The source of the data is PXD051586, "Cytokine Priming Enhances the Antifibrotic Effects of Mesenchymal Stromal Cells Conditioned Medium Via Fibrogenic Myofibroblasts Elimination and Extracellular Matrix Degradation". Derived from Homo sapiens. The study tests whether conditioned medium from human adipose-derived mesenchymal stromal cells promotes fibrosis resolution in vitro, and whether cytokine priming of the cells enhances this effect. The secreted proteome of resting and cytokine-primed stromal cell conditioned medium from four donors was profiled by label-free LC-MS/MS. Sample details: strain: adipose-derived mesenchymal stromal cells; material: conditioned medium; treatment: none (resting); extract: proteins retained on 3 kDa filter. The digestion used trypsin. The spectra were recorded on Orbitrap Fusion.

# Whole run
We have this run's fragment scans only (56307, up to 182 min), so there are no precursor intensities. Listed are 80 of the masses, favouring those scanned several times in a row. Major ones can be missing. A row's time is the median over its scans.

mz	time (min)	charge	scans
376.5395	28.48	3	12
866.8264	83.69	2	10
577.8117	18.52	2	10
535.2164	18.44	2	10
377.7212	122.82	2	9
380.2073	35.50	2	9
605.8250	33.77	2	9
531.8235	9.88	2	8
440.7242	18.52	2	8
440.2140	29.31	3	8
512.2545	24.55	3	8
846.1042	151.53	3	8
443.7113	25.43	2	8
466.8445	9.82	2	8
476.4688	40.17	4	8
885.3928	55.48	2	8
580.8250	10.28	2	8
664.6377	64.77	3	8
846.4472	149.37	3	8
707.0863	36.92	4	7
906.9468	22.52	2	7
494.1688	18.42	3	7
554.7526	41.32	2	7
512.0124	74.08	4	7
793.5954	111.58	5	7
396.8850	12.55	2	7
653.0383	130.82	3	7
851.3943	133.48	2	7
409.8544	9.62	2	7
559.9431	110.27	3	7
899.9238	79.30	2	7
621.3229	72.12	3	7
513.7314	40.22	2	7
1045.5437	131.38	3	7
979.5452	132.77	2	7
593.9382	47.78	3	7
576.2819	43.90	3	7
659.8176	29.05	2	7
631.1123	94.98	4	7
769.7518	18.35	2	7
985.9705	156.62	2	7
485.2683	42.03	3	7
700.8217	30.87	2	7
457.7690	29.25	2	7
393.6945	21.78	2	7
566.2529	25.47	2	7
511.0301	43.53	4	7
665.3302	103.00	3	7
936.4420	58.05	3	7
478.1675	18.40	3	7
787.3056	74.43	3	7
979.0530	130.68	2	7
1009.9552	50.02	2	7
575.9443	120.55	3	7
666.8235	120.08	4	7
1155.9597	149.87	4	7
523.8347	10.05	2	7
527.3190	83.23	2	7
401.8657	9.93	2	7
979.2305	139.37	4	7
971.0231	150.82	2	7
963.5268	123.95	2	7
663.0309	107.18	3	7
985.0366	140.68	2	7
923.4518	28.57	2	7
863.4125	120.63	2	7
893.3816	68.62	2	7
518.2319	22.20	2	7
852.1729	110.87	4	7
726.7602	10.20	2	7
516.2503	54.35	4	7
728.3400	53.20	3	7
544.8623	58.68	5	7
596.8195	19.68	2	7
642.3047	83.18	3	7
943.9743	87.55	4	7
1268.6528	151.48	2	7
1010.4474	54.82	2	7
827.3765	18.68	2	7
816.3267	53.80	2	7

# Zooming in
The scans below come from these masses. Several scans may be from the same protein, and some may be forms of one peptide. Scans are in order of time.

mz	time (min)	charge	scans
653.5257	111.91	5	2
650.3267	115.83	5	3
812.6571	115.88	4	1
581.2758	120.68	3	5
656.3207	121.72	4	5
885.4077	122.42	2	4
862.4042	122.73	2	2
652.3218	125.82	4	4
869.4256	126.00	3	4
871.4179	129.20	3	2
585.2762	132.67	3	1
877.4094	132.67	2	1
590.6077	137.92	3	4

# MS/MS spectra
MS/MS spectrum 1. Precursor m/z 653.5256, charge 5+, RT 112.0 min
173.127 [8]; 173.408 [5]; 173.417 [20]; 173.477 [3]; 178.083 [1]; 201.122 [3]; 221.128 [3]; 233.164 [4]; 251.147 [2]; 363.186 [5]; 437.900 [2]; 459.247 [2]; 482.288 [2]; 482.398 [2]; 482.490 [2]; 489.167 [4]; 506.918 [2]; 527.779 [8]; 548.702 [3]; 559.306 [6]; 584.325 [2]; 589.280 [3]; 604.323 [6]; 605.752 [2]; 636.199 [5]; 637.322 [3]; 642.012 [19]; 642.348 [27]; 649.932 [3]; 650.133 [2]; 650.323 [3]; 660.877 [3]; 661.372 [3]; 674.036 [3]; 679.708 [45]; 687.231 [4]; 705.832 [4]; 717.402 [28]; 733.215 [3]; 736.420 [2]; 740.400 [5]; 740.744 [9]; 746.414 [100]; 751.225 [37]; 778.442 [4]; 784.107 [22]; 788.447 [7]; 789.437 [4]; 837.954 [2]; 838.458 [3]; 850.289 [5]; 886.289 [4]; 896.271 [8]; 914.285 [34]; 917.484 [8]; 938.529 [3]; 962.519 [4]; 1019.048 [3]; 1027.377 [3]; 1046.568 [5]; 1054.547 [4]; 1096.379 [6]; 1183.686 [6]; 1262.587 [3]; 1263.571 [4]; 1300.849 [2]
Peak assignments:
ion	m/z
y3 +SEK	363.186
y5 +PV	559.306
y7 +KT	788.447
y8 +E	917.484
y8^2	459.247
y9 +H	1054.547
y9^2	527.779
y10^2 +L	584.325
y15^3	604.323
y16^2 +L	962.519
y16^3	642.012
y17^2 +I	1019.048
y17^3	679.708
y18^3 +L	717.402
y19^3 +S	746.414
y20^3 +L	784.107
y21^3 +Y	838.458
b5	636.199
b6 +D	751.225
b7 +Y	914.285
b8 +L	1027.377
y6-H2O	642.348
b6-CH4SO	687.231
b6-H2O	733.215
b7-CH4SO	850.289
b7-H2O	896.271
a7	886.289
internal LS-CO	173.127
internal LS	201.122
internal LH	251.147
internal PC[+58.0055]TE	489.167
Possible peptides:
1) M[+15.9949]PC[+58.0055]TEDYLSLILNRLC[+58.0055]VLHEKTPVSEK - firm, 99%

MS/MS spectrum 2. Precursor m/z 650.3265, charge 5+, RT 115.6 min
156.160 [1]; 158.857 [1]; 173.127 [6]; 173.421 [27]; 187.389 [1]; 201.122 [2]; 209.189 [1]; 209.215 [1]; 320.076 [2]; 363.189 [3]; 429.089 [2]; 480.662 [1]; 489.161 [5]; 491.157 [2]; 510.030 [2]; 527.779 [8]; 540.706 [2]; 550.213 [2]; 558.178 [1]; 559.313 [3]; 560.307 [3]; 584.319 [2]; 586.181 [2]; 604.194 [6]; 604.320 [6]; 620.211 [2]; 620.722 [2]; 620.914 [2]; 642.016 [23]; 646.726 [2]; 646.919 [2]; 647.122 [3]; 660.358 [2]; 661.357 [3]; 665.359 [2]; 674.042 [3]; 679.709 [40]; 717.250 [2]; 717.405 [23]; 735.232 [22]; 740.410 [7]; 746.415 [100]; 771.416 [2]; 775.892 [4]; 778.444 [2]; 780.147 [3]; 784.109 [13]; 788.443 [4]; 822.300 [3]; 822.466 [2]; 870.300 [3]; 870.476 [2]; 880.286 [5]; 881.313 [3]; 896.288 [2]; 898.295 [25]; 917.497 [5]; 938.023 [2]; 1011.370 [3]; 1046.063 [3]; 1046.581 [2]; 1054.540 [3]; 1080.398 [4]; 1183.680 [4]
Against scan 1, the neutral mass is about 16.00 Da lighter. Shared peaks include that scan's y9^2, y10^2, y15^3, y16^3, y17^3, y18^3, y19^3 and y20^3. Moved by the same mass: that scan's b5 to 620.211, b6 to 735.232, b7 to 898.295, b8 to 1011.370.
Peak assignments:
ion	m/z
y3 +SEK	363.189
y5 +PV	559.313
y6 +T	660.358
y7 +K	788.443
y8 +E	917.497
y9 +H	1054.540
y9^2	527.779
y10^2 +L	584.319
y15^3	604.320
y16^3 +L	642.016
y17^3 +I	679.709
y18^3 +L	717.405
y19^3 +S	746.415
y20^3 +L	784.109
b4	491.157
b5 +E	620.211
b6 +D	735.232
b7 +Y	898.295
b8 +L	1011.370
y7-NH3	771.416
b7-H2O	880.286
b9-H2O	1080.398
a7	870.300
parent-H2O^5	646.726
parent-NH3^5	646.919
internal LS-CO	173.127
internal LS	201.122
internal PC[+58.0055]TE	489.161
internal PC[+58.0055]TED	604.194
parent-NH3^5 13C	647.122
Possible peptides:
1) MPC[+58.0055]TEDYLSLILNRLC[+58.0055]VLHEKTPVSEK - firm, 99%

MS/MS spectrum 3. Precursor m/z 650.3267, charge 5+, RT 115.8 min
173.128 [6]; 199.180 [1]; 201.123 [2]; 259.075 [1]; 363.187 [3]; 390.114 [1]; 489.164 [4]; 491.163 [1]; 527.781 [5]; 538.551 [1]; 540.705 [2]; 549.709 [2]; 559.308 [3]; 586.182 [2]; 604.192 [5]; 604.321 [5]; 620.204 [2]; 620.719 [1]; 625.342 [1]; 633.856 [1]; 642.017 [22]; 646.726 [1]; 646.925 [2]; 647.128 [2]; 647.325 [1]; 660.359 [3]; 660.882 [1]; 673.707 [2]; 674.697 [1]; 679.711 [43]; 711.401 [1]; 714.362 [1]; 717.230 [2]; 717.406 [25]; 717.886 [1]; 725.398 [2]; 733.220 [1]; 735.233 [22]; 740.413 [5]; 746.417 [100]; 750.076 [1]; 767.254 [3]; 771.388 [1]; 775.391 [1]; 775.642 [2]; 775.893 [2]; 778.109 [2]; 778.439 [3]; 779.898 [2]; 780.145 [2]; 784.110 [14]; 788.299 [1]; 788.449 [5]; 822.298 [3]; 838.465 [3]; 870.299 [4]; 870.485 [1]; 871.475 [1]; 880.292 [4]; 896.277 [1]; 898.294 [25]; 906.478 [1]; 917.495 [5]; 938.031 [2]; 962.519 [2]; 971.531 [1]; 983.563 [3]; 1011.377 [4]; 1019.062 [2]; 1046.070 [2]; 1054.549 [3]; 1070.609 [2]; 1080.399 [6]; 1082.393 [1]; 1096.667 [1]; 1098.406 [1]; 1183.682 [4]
Same precursor as scan 2 and at about the same time. The peaks in common include scan 2's y9, y9^2, y15^3, y16^3, y17^3, y18^3, y19^3 and y20^3.
Peak assignments:
ion	m/z
y3 +SEK	363.187
y5 +PV	559.308
y6 +T	660.359
y7 +K	788.449
y8 +E	917.495
y9 +H	1054.549
y9^2	527.781
y11^2 +VL	633.856
y12^2 +C[+58.0055]	714.362
y15^3 +NRL	604.321
y16^2 +L	962.519
y16^3	642.017
y17^2 +I	1019.062
y17^3	679.711
y18^3 +L	717.406
y19^3 +S	746.417
y20^3 +L	784.110
y21^3 +Y	838.465
b3 +MPC[+58.0055]	390.114
b4 +T	491.163
b5 +E	620.204
b6 +D	735.233
b7 +Y	898.294
b8 +L	1011.377
b9 +S	1098.406
y11-NH3^2	625.342
b7-H2O	880.292
b9-H2O	1080.399
a7	870.299
parent-H2O^5	646.726
parent-NH3^5	646.925
internal LS-CO	173.128
internal LS	201.123
internal PC[+58.0055]	259.075
internal PC[+58.0055]TE	489.164
internal PC[+58.0055]TED	604.192
internal PC[+58.0055]TEDY	767.254
parent-NH3^5 13C	647.128
parent-NH3^5 13C2	647.325
Possible peptides:
1) MPC[+58.0055]TEDYLSLILNRLC[+58.0055]VLHEKTPVSEK - firm, 98%

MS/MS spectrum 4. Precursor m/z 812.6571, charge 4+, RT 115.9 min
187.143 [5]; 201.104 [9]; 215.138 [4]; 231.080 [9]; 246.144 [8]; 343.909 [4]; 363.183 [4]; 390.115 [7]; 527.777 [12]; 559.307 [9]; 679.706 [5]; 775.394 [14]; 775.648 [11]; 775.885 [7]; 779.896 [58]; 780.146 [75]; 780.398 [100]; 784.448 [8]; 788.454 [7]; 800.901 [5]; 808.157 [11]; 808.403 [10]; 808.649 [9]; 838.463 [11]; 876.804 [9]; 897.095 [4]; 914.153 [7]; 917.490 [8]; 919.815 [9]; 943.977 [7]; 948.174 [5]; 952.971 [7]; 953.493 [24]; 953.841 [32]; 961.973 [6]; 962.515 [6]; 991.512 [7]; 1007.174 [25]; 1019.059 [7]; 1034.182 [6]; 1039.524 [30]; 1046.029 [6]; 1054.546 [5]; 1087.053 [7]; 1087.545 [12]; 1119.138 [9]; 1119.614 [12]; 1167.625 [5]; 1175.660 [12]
Same neutral mass as scan 3, in a different charge state and at about the same time. Shared peaks include scan 3's y7, y8, y9, y9^2, y16^2, y17^2, y17^3 and y21^3.
Peak assignments:
ion	m/z
y3 +SEK	363.183
y5 +PV	559.307
y7 +KT	788.454
y8 +E	917.490
y9 +H	1054.546
y9^2	527.777
y10 +L	1167.625
y16^2	962.515
y17^2 +I	1019.059
y17^3	679.706
y20^2 +LSL	1175.660
y21^3 +Y	838.463
y22^3 +D	876.804
y23^3 +E	919.815
y24^3 +T	953.493
y25^3 +C[+58.0055]	1007.174
y26^3 +P	1039.524
y26^4	779.896
b3 +MPC[+58.0055]	390.115
b22^3	897.095
a2	201.104
parent-H2O^4	808.157
parent-NH3^4	808.403
y26^4 13C	780.146
y26^4 13C2	780.398
parent-NH3^4 13C	808.649
Possible peptides:
1) MPC[+58.0055]TEDYLSLILNRLC[+58.0055]VLHEKTPVSEK - firm, 99%

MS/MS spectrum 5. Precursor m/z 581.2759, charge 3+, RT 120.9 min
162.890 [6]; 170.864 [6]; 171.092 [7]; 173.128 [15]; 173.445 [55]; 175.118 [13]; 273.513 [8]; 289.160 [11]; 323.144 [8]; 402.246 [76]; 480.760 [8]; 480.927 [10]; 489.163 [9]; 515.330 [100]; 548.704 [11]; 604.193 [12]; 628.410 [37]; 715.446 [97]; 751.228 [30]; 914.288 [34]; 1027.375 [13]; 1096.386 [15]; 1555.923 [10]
Against scan 1, this peptide measures about 1521.79 Da lighter. The peaks in common include that scan's b6, b7 and b8.
Peak assignments:
ion	m/z
y1 +R	175.118
y2 +N	289.160
y3 +L	402.246
y4 +I	515.330
y5 +L	628.410
y6 +S	715.446
b6	751.228
b7 +Y	914.288
b8 +L	1027.375
b9-H2O	1096.386
internal PC[+58.0055]TE	489.163
internal PC[+58.0055]TED	604.193
Possible peptides:
1) M[+15.9949]PC[+58.0055]TEDYLSLILNR - firm, 99%

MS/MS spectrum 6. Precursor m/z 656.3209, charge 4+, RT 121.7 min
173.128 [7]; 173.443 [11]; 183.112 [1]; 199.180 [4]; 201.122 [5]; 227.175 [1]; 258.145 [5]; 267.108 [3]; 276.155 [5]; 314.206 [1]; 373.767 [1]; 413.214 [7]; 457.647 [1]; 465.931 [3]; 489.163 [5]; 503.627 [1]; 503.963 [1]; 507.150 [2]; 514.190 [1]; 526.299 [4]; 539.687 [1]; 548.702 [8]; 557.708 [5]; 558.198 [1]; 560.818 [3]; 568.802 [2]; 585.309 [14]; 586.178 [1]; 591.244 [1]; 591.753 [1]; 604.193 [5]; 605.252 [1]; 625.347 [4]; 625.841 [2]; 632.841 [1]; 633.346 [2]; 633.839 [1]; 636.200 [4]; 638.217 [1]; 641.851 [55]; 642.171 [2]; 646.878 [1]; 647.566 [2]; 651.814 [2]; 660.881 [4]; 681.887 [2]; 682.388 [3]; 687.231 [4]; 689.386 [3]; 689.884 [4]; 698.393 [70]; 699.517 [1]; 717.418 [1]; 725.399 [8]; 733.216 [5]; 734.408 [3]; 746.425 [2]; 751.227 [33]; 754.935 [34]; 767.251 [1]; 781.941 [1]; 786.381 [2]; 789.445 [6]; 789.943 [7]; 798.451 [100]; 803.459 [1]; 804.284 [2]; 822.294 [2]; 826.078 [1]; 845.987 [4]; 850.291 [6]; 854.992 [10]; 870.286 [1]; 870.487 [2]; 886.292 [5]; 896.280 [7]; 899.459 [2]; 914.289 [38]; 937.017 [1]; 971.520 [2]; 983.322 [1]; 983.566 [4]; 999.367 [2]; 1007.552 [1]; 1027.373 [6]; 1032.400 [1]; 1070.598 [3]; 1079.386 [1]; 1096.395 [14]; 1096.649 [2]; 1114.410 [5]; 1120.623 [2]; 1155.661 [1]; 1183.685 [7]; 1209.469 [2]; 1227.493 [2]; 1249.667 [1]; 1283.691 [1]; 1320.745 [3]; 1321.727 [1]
Relative to scan 1, this peptide measures about 641.34 Da lighter. Shared peaks include scan 1's b5, b6, b7 and b8. Shifted by that mass, divided by the ion's charge: that scan's y8 to 276.155 (y2 here), y9 to 413.214 (y3 here), y16^2 to 641.851 (y10^2 here), y17^2 to 698.393 (y11^2 here), y17^3 to 465.931 (y11^3 here).
Peak assignments:
ion	m/z
y2 +EK	276.155
y3 +H	413.214
y4 +L	526.299
y6 +C[+58.0055]V	786.381
y7 +L	899.459
y9^2 +NR	585.309
y10^2 +L	641.851
y11^2 +I	698.393
y11^3	465.931
y12^2 +L	754.935
y12^3	503.627
y13^2 +S	798.451
y14^2 +L	854.992
b5	636.200
b6 +D	751.227
b7 +Y	914.289
b8 +L	1027.373
b9 +S	1114.410
b10 +L	1227.493
y2-H2O	258.145
y10-H2O^2	632.841
y11-H2O^2	689.386
y11-NH3^2	689.884
y12-NH3^2	746.425
y13-H2O^2	789.445
y13-NH3^2	789.943
y14-H2O^2	845.987
b6-CH4SO	687.231
b6-H2O	733.216
b7-CH4SO	850.291
b7-H2O	896.280
b9-H2O	1096.395
a7	886.292
parent-H2O^4	651.814
internal LS-CO	173.128
internal LS-H2O	183.112
internal LI-CO	199.180
internal LS	201.122
internal LI	227.175
internal HE	267.108
internal LSL	314.206
internal PC[+58.0055]TE	489.163
internal PC[+58.0055]TED	604.193
internal PC[+58.0055]TEDY	767.251
y12^3 13C	503.963
Possible peptides:
1) M[+15.9949]PC[+58.0055]TEDYLSLILNRLC[+58.0055]VLHEK - firm, 98%

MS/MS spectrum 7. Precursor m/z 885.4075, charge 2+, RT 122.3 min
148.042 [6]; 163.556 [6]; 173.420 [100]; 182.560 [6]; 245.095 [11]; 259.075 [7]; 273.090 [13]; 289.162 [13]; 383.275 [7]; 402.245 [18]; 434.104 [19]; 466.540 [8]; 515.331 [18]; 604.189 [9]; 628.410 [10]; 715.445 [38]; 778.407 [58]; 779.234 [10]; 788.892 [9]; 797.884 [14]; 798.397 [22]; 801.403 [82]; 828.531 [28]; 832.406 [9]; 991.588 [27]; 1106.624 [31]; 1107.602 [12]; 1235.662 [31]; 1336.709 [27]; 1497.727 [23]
Relative to scan 5, this peptide measures about 27.99 Da heavier. Recurring here: that scan's y2, y3, y4, y5 and y6.
Peak assignments:
ion	m/z
y2 +NR	289.162
y3 +L	402.245
y4 +I	515.331
y5 +L	628.410
y6 +S	715.445
y7 +L	828.531
y8 +Y	991.588
y9 +D	1106.624
y10 +E	1235.662
y11 +T	1336.709
y12 +C[+58.0055]	1497.727
y13^2 +P	797.884
b2 +[+27.9949]-M[+15.9949]P	273.090
b3 +C[+58.0055]	434.104
y13-H2O^2	788.892
a1	148.042
a2	245.095
internal PC[+58.0055]	259.075
internal PC[+58.0055]TED	604.189
Possible peptides:
1) [+27.9949]-M[+15.9949]PC[+58.0055]TEDYLSLILNR - fair, 75%
2) [+27.9949]-MP[+15.9949]C[+58.0055]TEDYLSLILNR - speculative, 10%
The fragments leave the site open.

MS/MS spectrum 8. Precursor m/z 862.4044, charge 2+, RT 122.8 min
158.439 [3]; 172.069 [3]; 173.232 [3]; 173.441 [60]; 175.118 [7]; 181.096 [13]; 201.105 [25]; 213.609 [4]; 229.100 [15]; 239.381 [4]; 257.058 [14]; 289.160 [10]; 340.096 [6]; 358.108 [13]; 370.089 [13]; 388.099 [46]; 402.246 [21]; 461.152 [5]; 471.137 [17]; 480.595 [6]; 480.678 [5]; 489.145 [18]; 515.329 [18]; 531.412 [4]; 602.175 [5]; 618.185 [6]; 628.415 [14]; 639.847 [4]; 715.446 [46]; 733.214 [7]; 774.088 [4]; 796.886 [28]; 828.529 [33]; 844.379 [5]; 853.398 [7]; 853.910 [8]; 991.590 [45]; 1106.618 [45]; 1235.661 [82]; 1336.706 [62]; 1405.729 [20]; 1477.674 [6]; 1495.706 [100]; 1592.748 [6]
Peak assignments: none
Possible peptides: no peptide assigned

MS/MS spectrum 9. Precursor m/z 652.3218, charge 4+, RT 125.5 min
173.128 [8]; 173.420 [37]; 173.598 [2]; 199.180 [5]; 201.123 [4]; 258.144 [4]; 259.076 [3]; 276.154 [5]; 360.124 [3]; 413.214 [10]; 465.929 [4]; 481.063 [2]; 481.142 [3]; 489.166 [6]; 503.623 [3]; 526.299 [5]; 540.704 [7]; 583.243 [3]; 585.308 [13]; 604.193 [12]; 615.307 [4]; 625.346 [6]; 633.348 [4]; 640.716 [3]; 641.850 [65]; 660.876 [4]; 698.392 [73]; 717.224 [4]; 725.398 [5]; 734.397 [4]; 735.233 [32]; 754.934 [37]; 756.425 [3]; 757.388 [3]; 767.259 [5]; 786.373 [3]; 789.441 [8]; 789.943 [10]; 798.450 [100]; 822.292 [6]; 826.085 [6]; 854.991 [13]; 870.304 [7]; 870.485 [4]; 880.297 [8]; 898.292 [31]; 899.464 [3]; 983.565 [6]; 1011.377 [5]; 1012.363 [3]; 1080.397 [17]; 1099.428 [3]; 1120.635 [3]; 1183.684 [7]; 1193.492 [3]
Against scan 6, the neutral mass is about 16.00 Da lighter. The peaks in common include scan 6's y9^2, y10^2, y11^2, y11^3, y12^2, y12^3, y13^2 and y14^2. Moved by the same mass: scan 6's b6 to 735.233, b7 to 898.292, b8 to 1011.377.
Peak assignments:
ion	m/z
y2 +EK	276.154
y3 +H	413.214
y4 +L	526.299
y6 +C[+58.0055]V	786.373
y7 +L	899.464
y9^2 +NR	585.308
y10^2 +L	641.850
y11^2 +I	698.392
y11^3	465.929
y12^2 +L	754.934
y12^3	503.623
y13^2 +S	798.450
y14^2 +L	854.991
b6	735.233
b7 +Y	898.292
b8 +L	1011.377
y2-H2O	258.144
y13-H2O^2	789.441
y13-NH3^2	789.943
b6-H2O	717.224
b9-H2O	1080.397
b10-H2O	1193.492
a7	870.304
internal LS-CO	173.128
internal LS	201.123
internal PC[+58.0055]	259.076
internal PC[+58.0055]T	360.124
internal PC[+58.0055]TE	489.166
internal PC[+58.0055]TED	604.193
internal PC[+58.0055]TEDY	767.259
Possible peptides:
1) MPC[+58.0055]TEDYLSLILNRLC[+58.0055]VLHEK - firm, 99%

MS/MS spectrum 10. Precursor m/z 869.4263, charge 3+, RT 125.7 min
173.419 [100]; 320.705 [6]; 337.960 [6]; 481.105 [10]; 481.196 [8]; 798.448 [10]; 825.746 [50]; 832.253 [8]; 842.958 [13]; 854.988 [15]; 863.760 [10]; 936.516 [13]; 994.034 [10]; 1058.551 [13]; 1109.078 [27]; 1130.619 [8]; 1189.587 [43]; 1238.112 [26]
Peak assignments:
ion	m/z
y13^2	798.448
y14^2 +L	854.988
y15^2 +Y	936.516
y16^2 +D	994.034
y17^2 +E	1058.551
y18^2 +T	1109.078
y19^2 +C[+58.0055]	1189.587
y20^2 +P	1238.112
y20^3	825.746
Possible peptides:
1) MPC[+58.0055]TEDYLSLILNRLC[+58.0055]VLHEK - good, 90%

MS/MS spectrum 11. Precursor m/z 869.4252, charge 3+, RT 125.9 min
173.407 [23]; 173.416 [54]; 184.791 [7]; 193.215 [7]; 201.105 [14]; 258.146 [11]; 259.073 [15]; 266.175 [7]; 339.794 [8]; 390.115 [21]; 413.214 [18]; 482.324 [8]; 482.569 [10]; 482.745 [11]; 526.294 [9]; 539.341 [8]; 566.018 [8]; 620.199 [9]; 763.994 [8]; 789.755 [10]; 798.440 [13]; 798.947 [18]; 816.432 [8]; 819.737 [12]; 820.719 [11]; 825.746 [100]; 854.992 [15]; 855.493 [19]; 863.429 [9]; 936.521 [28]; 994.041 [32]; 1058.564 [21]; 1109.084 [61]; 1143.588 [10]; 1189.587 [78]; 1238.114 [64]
Same precursor as scan 10 and at about the same time. Recurring here: that scan's y14^2, y15^2, y16^2, y17^2, y18^2, y19^2, y20^2 and y20^3.
Peak assignments:
ion	m/z
y3 +HEK	413.214
y4 +L	526.294
y13^2	798.440
y14^2 +L	854.992
y15^2 +Y	936.521
y16^2 +D	994.041
y17^2 +E	1058.564
y18^2 +T	1109.084
y19^2 +C[+58.0055]	1189.587
y20^2 +P	1238.114
y20^3	825.746
b3 +MPC[+58.0055]	390.115
b5 +TE	620.199
y2-H2O	258.146
a2	201.105
parent-H2O^3	863.429
internal PC[+58.0055]	259.073
y13^2 13C	798.947
y14^2 13C	855.493
Possible peptides:
1) MPC[+58.0055]TEDYLSLILNRLC[+58.0055]VLHEK - firm, 99%

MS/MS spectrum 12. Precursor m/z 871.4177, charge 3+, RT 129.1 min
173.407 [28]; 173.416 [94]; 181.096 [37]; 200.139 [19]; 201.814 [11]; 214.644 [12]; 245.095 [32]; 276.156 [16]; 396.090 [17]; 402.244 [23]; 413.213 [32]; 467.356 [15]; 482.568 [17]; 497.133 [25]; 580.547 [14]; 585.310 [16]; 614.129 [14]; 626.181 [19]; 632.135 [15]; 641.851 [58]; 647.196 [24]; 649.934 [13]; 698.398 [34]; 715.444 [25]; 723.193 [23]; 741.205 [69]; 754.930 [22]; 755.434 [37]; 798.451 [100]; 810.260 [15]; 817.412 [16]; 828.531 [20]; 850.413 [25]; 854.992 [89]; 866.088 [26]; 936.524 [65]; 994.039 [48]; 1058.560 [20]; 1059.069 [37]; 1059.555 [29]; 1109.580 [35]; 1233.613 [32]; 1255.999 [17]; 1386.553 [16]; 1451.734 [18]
Compared with scan 6, the neutral mass is about 10.02 Da lighter. The peaks in common include that scan's y2, y3, y9^2, y10^2, y11^2, y12^2, y13^2 and y14^2. Shifted by that mass: that scan's b5 to 626.181, b6 to 741.205.
Peak assignments:
ion	m/z
y2 +EK	276.156
y3 +H	413.213
y9^2	585.310
y10^2 +L	641.851
y11^2 +I	698.398
y12^2 +L	754.930
y13^2 +S	798.451
y14^2 +L	854.992
y15^2 +Y	936.524
y16^2 +D	994.039
y17^2 +E	1058.560
b2 +M[+15.9949]P	245.095
b3 +C[+47.9847]	396.090
b4 +T	497.133
b5 +E	626.181
b6 +D	741.205
b2-CH4SO	181.096
b6-H2O	723.193
y12^2 13C	755.434
y17^2 13C	1059.069
Possible peptides:
1) M[+15.9949]PC[+47.9847]TEDYLSLILNRLC[+58.0055]VLHEK - fair, 75%
2) MP[+15.9949]C[+47.9847]TEDYLSLILNRLC[+58.0055]VLHEK - speculative, 15%
The fragments leave the site open.

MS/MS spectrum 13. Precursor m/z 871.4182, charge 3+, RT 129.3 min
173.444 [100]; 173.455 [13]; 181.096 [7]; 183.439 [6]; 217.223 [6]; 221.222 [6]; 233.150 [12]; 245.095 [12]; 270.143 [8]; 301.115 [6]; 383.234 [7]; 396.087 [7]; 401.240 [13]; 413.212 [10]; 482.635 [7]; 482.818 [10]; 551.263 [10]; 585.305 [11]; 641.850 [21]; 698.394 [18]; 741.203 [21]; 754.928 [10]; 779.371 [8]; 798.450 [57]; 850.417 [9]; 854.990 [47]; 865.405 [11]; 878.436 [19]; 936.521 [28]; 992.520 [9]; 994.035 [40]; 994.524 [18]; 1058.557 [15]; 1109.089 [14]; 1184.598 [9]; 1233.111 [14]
Against scan 6, the neutral mass is about 10.02 Da lighter. Recurring here: scan 6's y3, y9^2, y10^2, y11^2, y12^2, y13^2 and y14^2. Moved by the same mass: that scan's b6 to 741.203.
Peak assignments:
ion	m/z
y3 +HEK	413.212
y9^2	585.305
y10^2 +L	641.850
y11^2 +I	698.394
y12^2 +L	754.928
y13^2 +S	798.450
y14^2 +L	854.990
y15^2 +Y	936.521
y16^2 +D	994.035
y17^2 +E	1058.557
y18^2 +T	1109.089
y19^2 +C[+47.9847]	1184.598
y20^2 +P	1233.111
b2 +M[+15.9949]P	245.095
b3 +C[+47.9847]	396.087
b6 +TED	741.203
b2-CH4SO	181.096
parent-H2O^3	865.405
Possible peptides:
1) M[+15.9949]PC[+47.9847]TEDYLSLILNRLC[+58.0055]VLHEK - fair, 80%
2) MP[+15.9949]C[+47.9847]TEDYLSLILNRLC[+58.0055]VLHEK - speculative, 10%
The fragments leave the site open.

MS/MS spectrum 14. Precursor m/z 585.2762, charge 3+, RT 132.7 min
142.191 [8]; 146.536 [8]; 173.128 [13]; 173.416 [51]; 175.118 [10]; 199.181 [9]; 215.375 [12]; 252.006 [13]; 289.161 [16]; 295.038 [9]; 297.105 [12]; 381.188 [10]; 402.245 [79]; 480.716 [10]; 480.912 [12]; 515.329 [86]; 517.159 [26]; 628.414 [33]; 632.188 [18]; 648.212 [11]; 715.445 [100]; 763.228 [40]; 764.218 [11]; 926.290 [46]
Relative to scan 5, the neutral mass is about 12.00 Da heavier. Shared peaks include scan 5's y1, y2, y3, y4, y5 and y6. Moved by the same mass: that scan's b6 to 763.228, b7 to 926.290.
Peak assignments:
ion	m/z
y1 +R	175.118
y2 +N	289.161
y3 +L	402.245
y4 +I	515.329
y5 +L	628.414
y6 +S	715.445
b6	763.228
b7 +Y	926.290
Possible peptides:
1) [+27.9949]-MPC[+58.0055]TEDYLSLILNR - fair, 75%
2) MPC[+58.0055]T[+27.9949]EDYLSLILNR - speculative, 15%
The fragments leave the site open.

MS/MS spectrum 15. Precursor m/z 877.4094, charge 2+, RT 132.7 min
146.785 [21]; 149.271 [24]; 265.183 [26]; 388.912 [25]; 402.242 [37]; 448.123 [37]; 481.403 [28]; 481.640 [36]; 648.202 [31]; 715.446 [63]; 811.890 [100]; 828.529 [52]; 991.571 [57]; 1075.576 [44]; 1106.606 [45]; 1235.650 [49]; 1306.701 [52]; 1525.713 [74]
Peak assignments:
ion	m/z
y3 +LNR	402.242
y6 +SLI	715.446
y7 +L	828.529
y9 +DY	1106.606
y10 +E	1235.650
y12 +C[+58.0055]T[+27.9949]	1525.713
y13^2 +P	811.890
b5	648.202
Possible peptides:
1) MPC[+58.0055]T[+27.9949]EDYLSLILNR - good, 90%

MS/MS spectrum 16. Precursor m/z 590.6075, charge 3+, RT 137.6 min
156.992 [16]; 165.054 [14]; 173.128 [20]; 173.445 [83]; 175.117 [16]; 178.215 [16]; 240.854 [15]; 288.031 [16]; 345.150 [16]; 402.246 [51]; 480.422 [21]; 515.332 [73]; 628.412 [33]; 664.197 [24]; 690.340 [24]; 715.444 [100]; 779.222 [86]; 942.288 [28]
Peak assignments:
ion	m/z
y1 +R	175.117
y3 +LN	402.246
y4 +I	515.332
y5 +L	628.412
y6 +S	715.444
b5	664.197
b6 +D	779.222
b7 +Y	942.288
Possible peptides:
1) [+27.9949]-M[+15.9949]PC[+58.0055]TEDYLSLILNR - tentative, 45%
2) M[+15.9949]PC[+58.0055]T[+27.9949]EDYLSLILNR - speculative, 25%
3) [+27.9949]-MP[+15.9949]C[+58.0055]TEDYLSLILNR - speculative, 15%
The fragments leave the site open.

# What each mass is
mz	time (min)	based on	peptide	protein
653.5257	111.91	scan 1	M[+15.9949]PC[+58.0055]TEDYLSLILNRLC[+58.0055]VLHEKTPVSEK	ALB of Bos taurus, a contaminant
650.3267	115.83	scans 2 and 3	MPC[+58.0055]TEDYLSLILNRLC[+58.0055]VLHEKTPVSEK	ALB of Bos taurus, a contaminant
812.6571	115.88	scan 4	MPC[+58.0055]TEDYLSLILNRLC[+58.0055]VLHEKTPVSEK	ALB of Bos taurus, a contaminant
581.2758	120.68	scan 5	M[+15.9949]PC[+58.0055]TEDYLSLILNR	ALB of Bos taurus, a contaminant
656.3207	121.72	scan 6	M[+15.9949]PC[+58.0055]TEDYLSLILNRLC[+58.0055]VLHEK	ALB of Bos taurus, a contaminant
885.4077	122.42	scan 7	[+27.9949]-M[+15.9949]PC[+58.0055]TEDYLSLILNR (site uncertain)	ALB of Bos taurus, a contaminant
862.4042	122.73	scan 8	no label	-
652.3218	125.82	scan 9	MPC[+58.0055]TEDYLSLILNRLC[+58.0055]VLHEK	ALB of Bos taurus, a contaminant
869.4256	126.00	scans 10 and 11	MPC[+58.0055]TEDYLSLILNRLC[+58.0055]VLHEK	ALB of Bos taurus, a contaminant
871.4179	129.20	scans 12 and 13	M[+15.9949]PC[+47.9847]TEDYLSLILNRLC[+58.0055]VLHEK (site uncertain)	ALB of Bos taurus, a contaminant
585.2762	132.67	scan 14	[+27.9949]-MPC[+58.0055]TEDYLSLILNR (site uncertain)	ALB of Bos taurus, a contaminant
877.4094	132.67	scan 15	MPC[+58.0055]T[+27.9949]EDYLSLILNR	ALB of Bos taurus, a contaminant
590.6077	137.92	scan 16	[+27.9949]-M[+15.9949]PC[+58.0055]TEDYLSLILNR (site uncertain)	ALB of Bos taurus, a contaminant

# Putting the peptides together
- Scans 1, 2, 3, 4, 5, 6, 7, 9, 10, 11, 12, 13, 14, 15 and 16: 3 peptides of Albumin (ALB, P02769, Bos taurus), a common contaminant. These scans cover residues 469-495 of its 607 residues.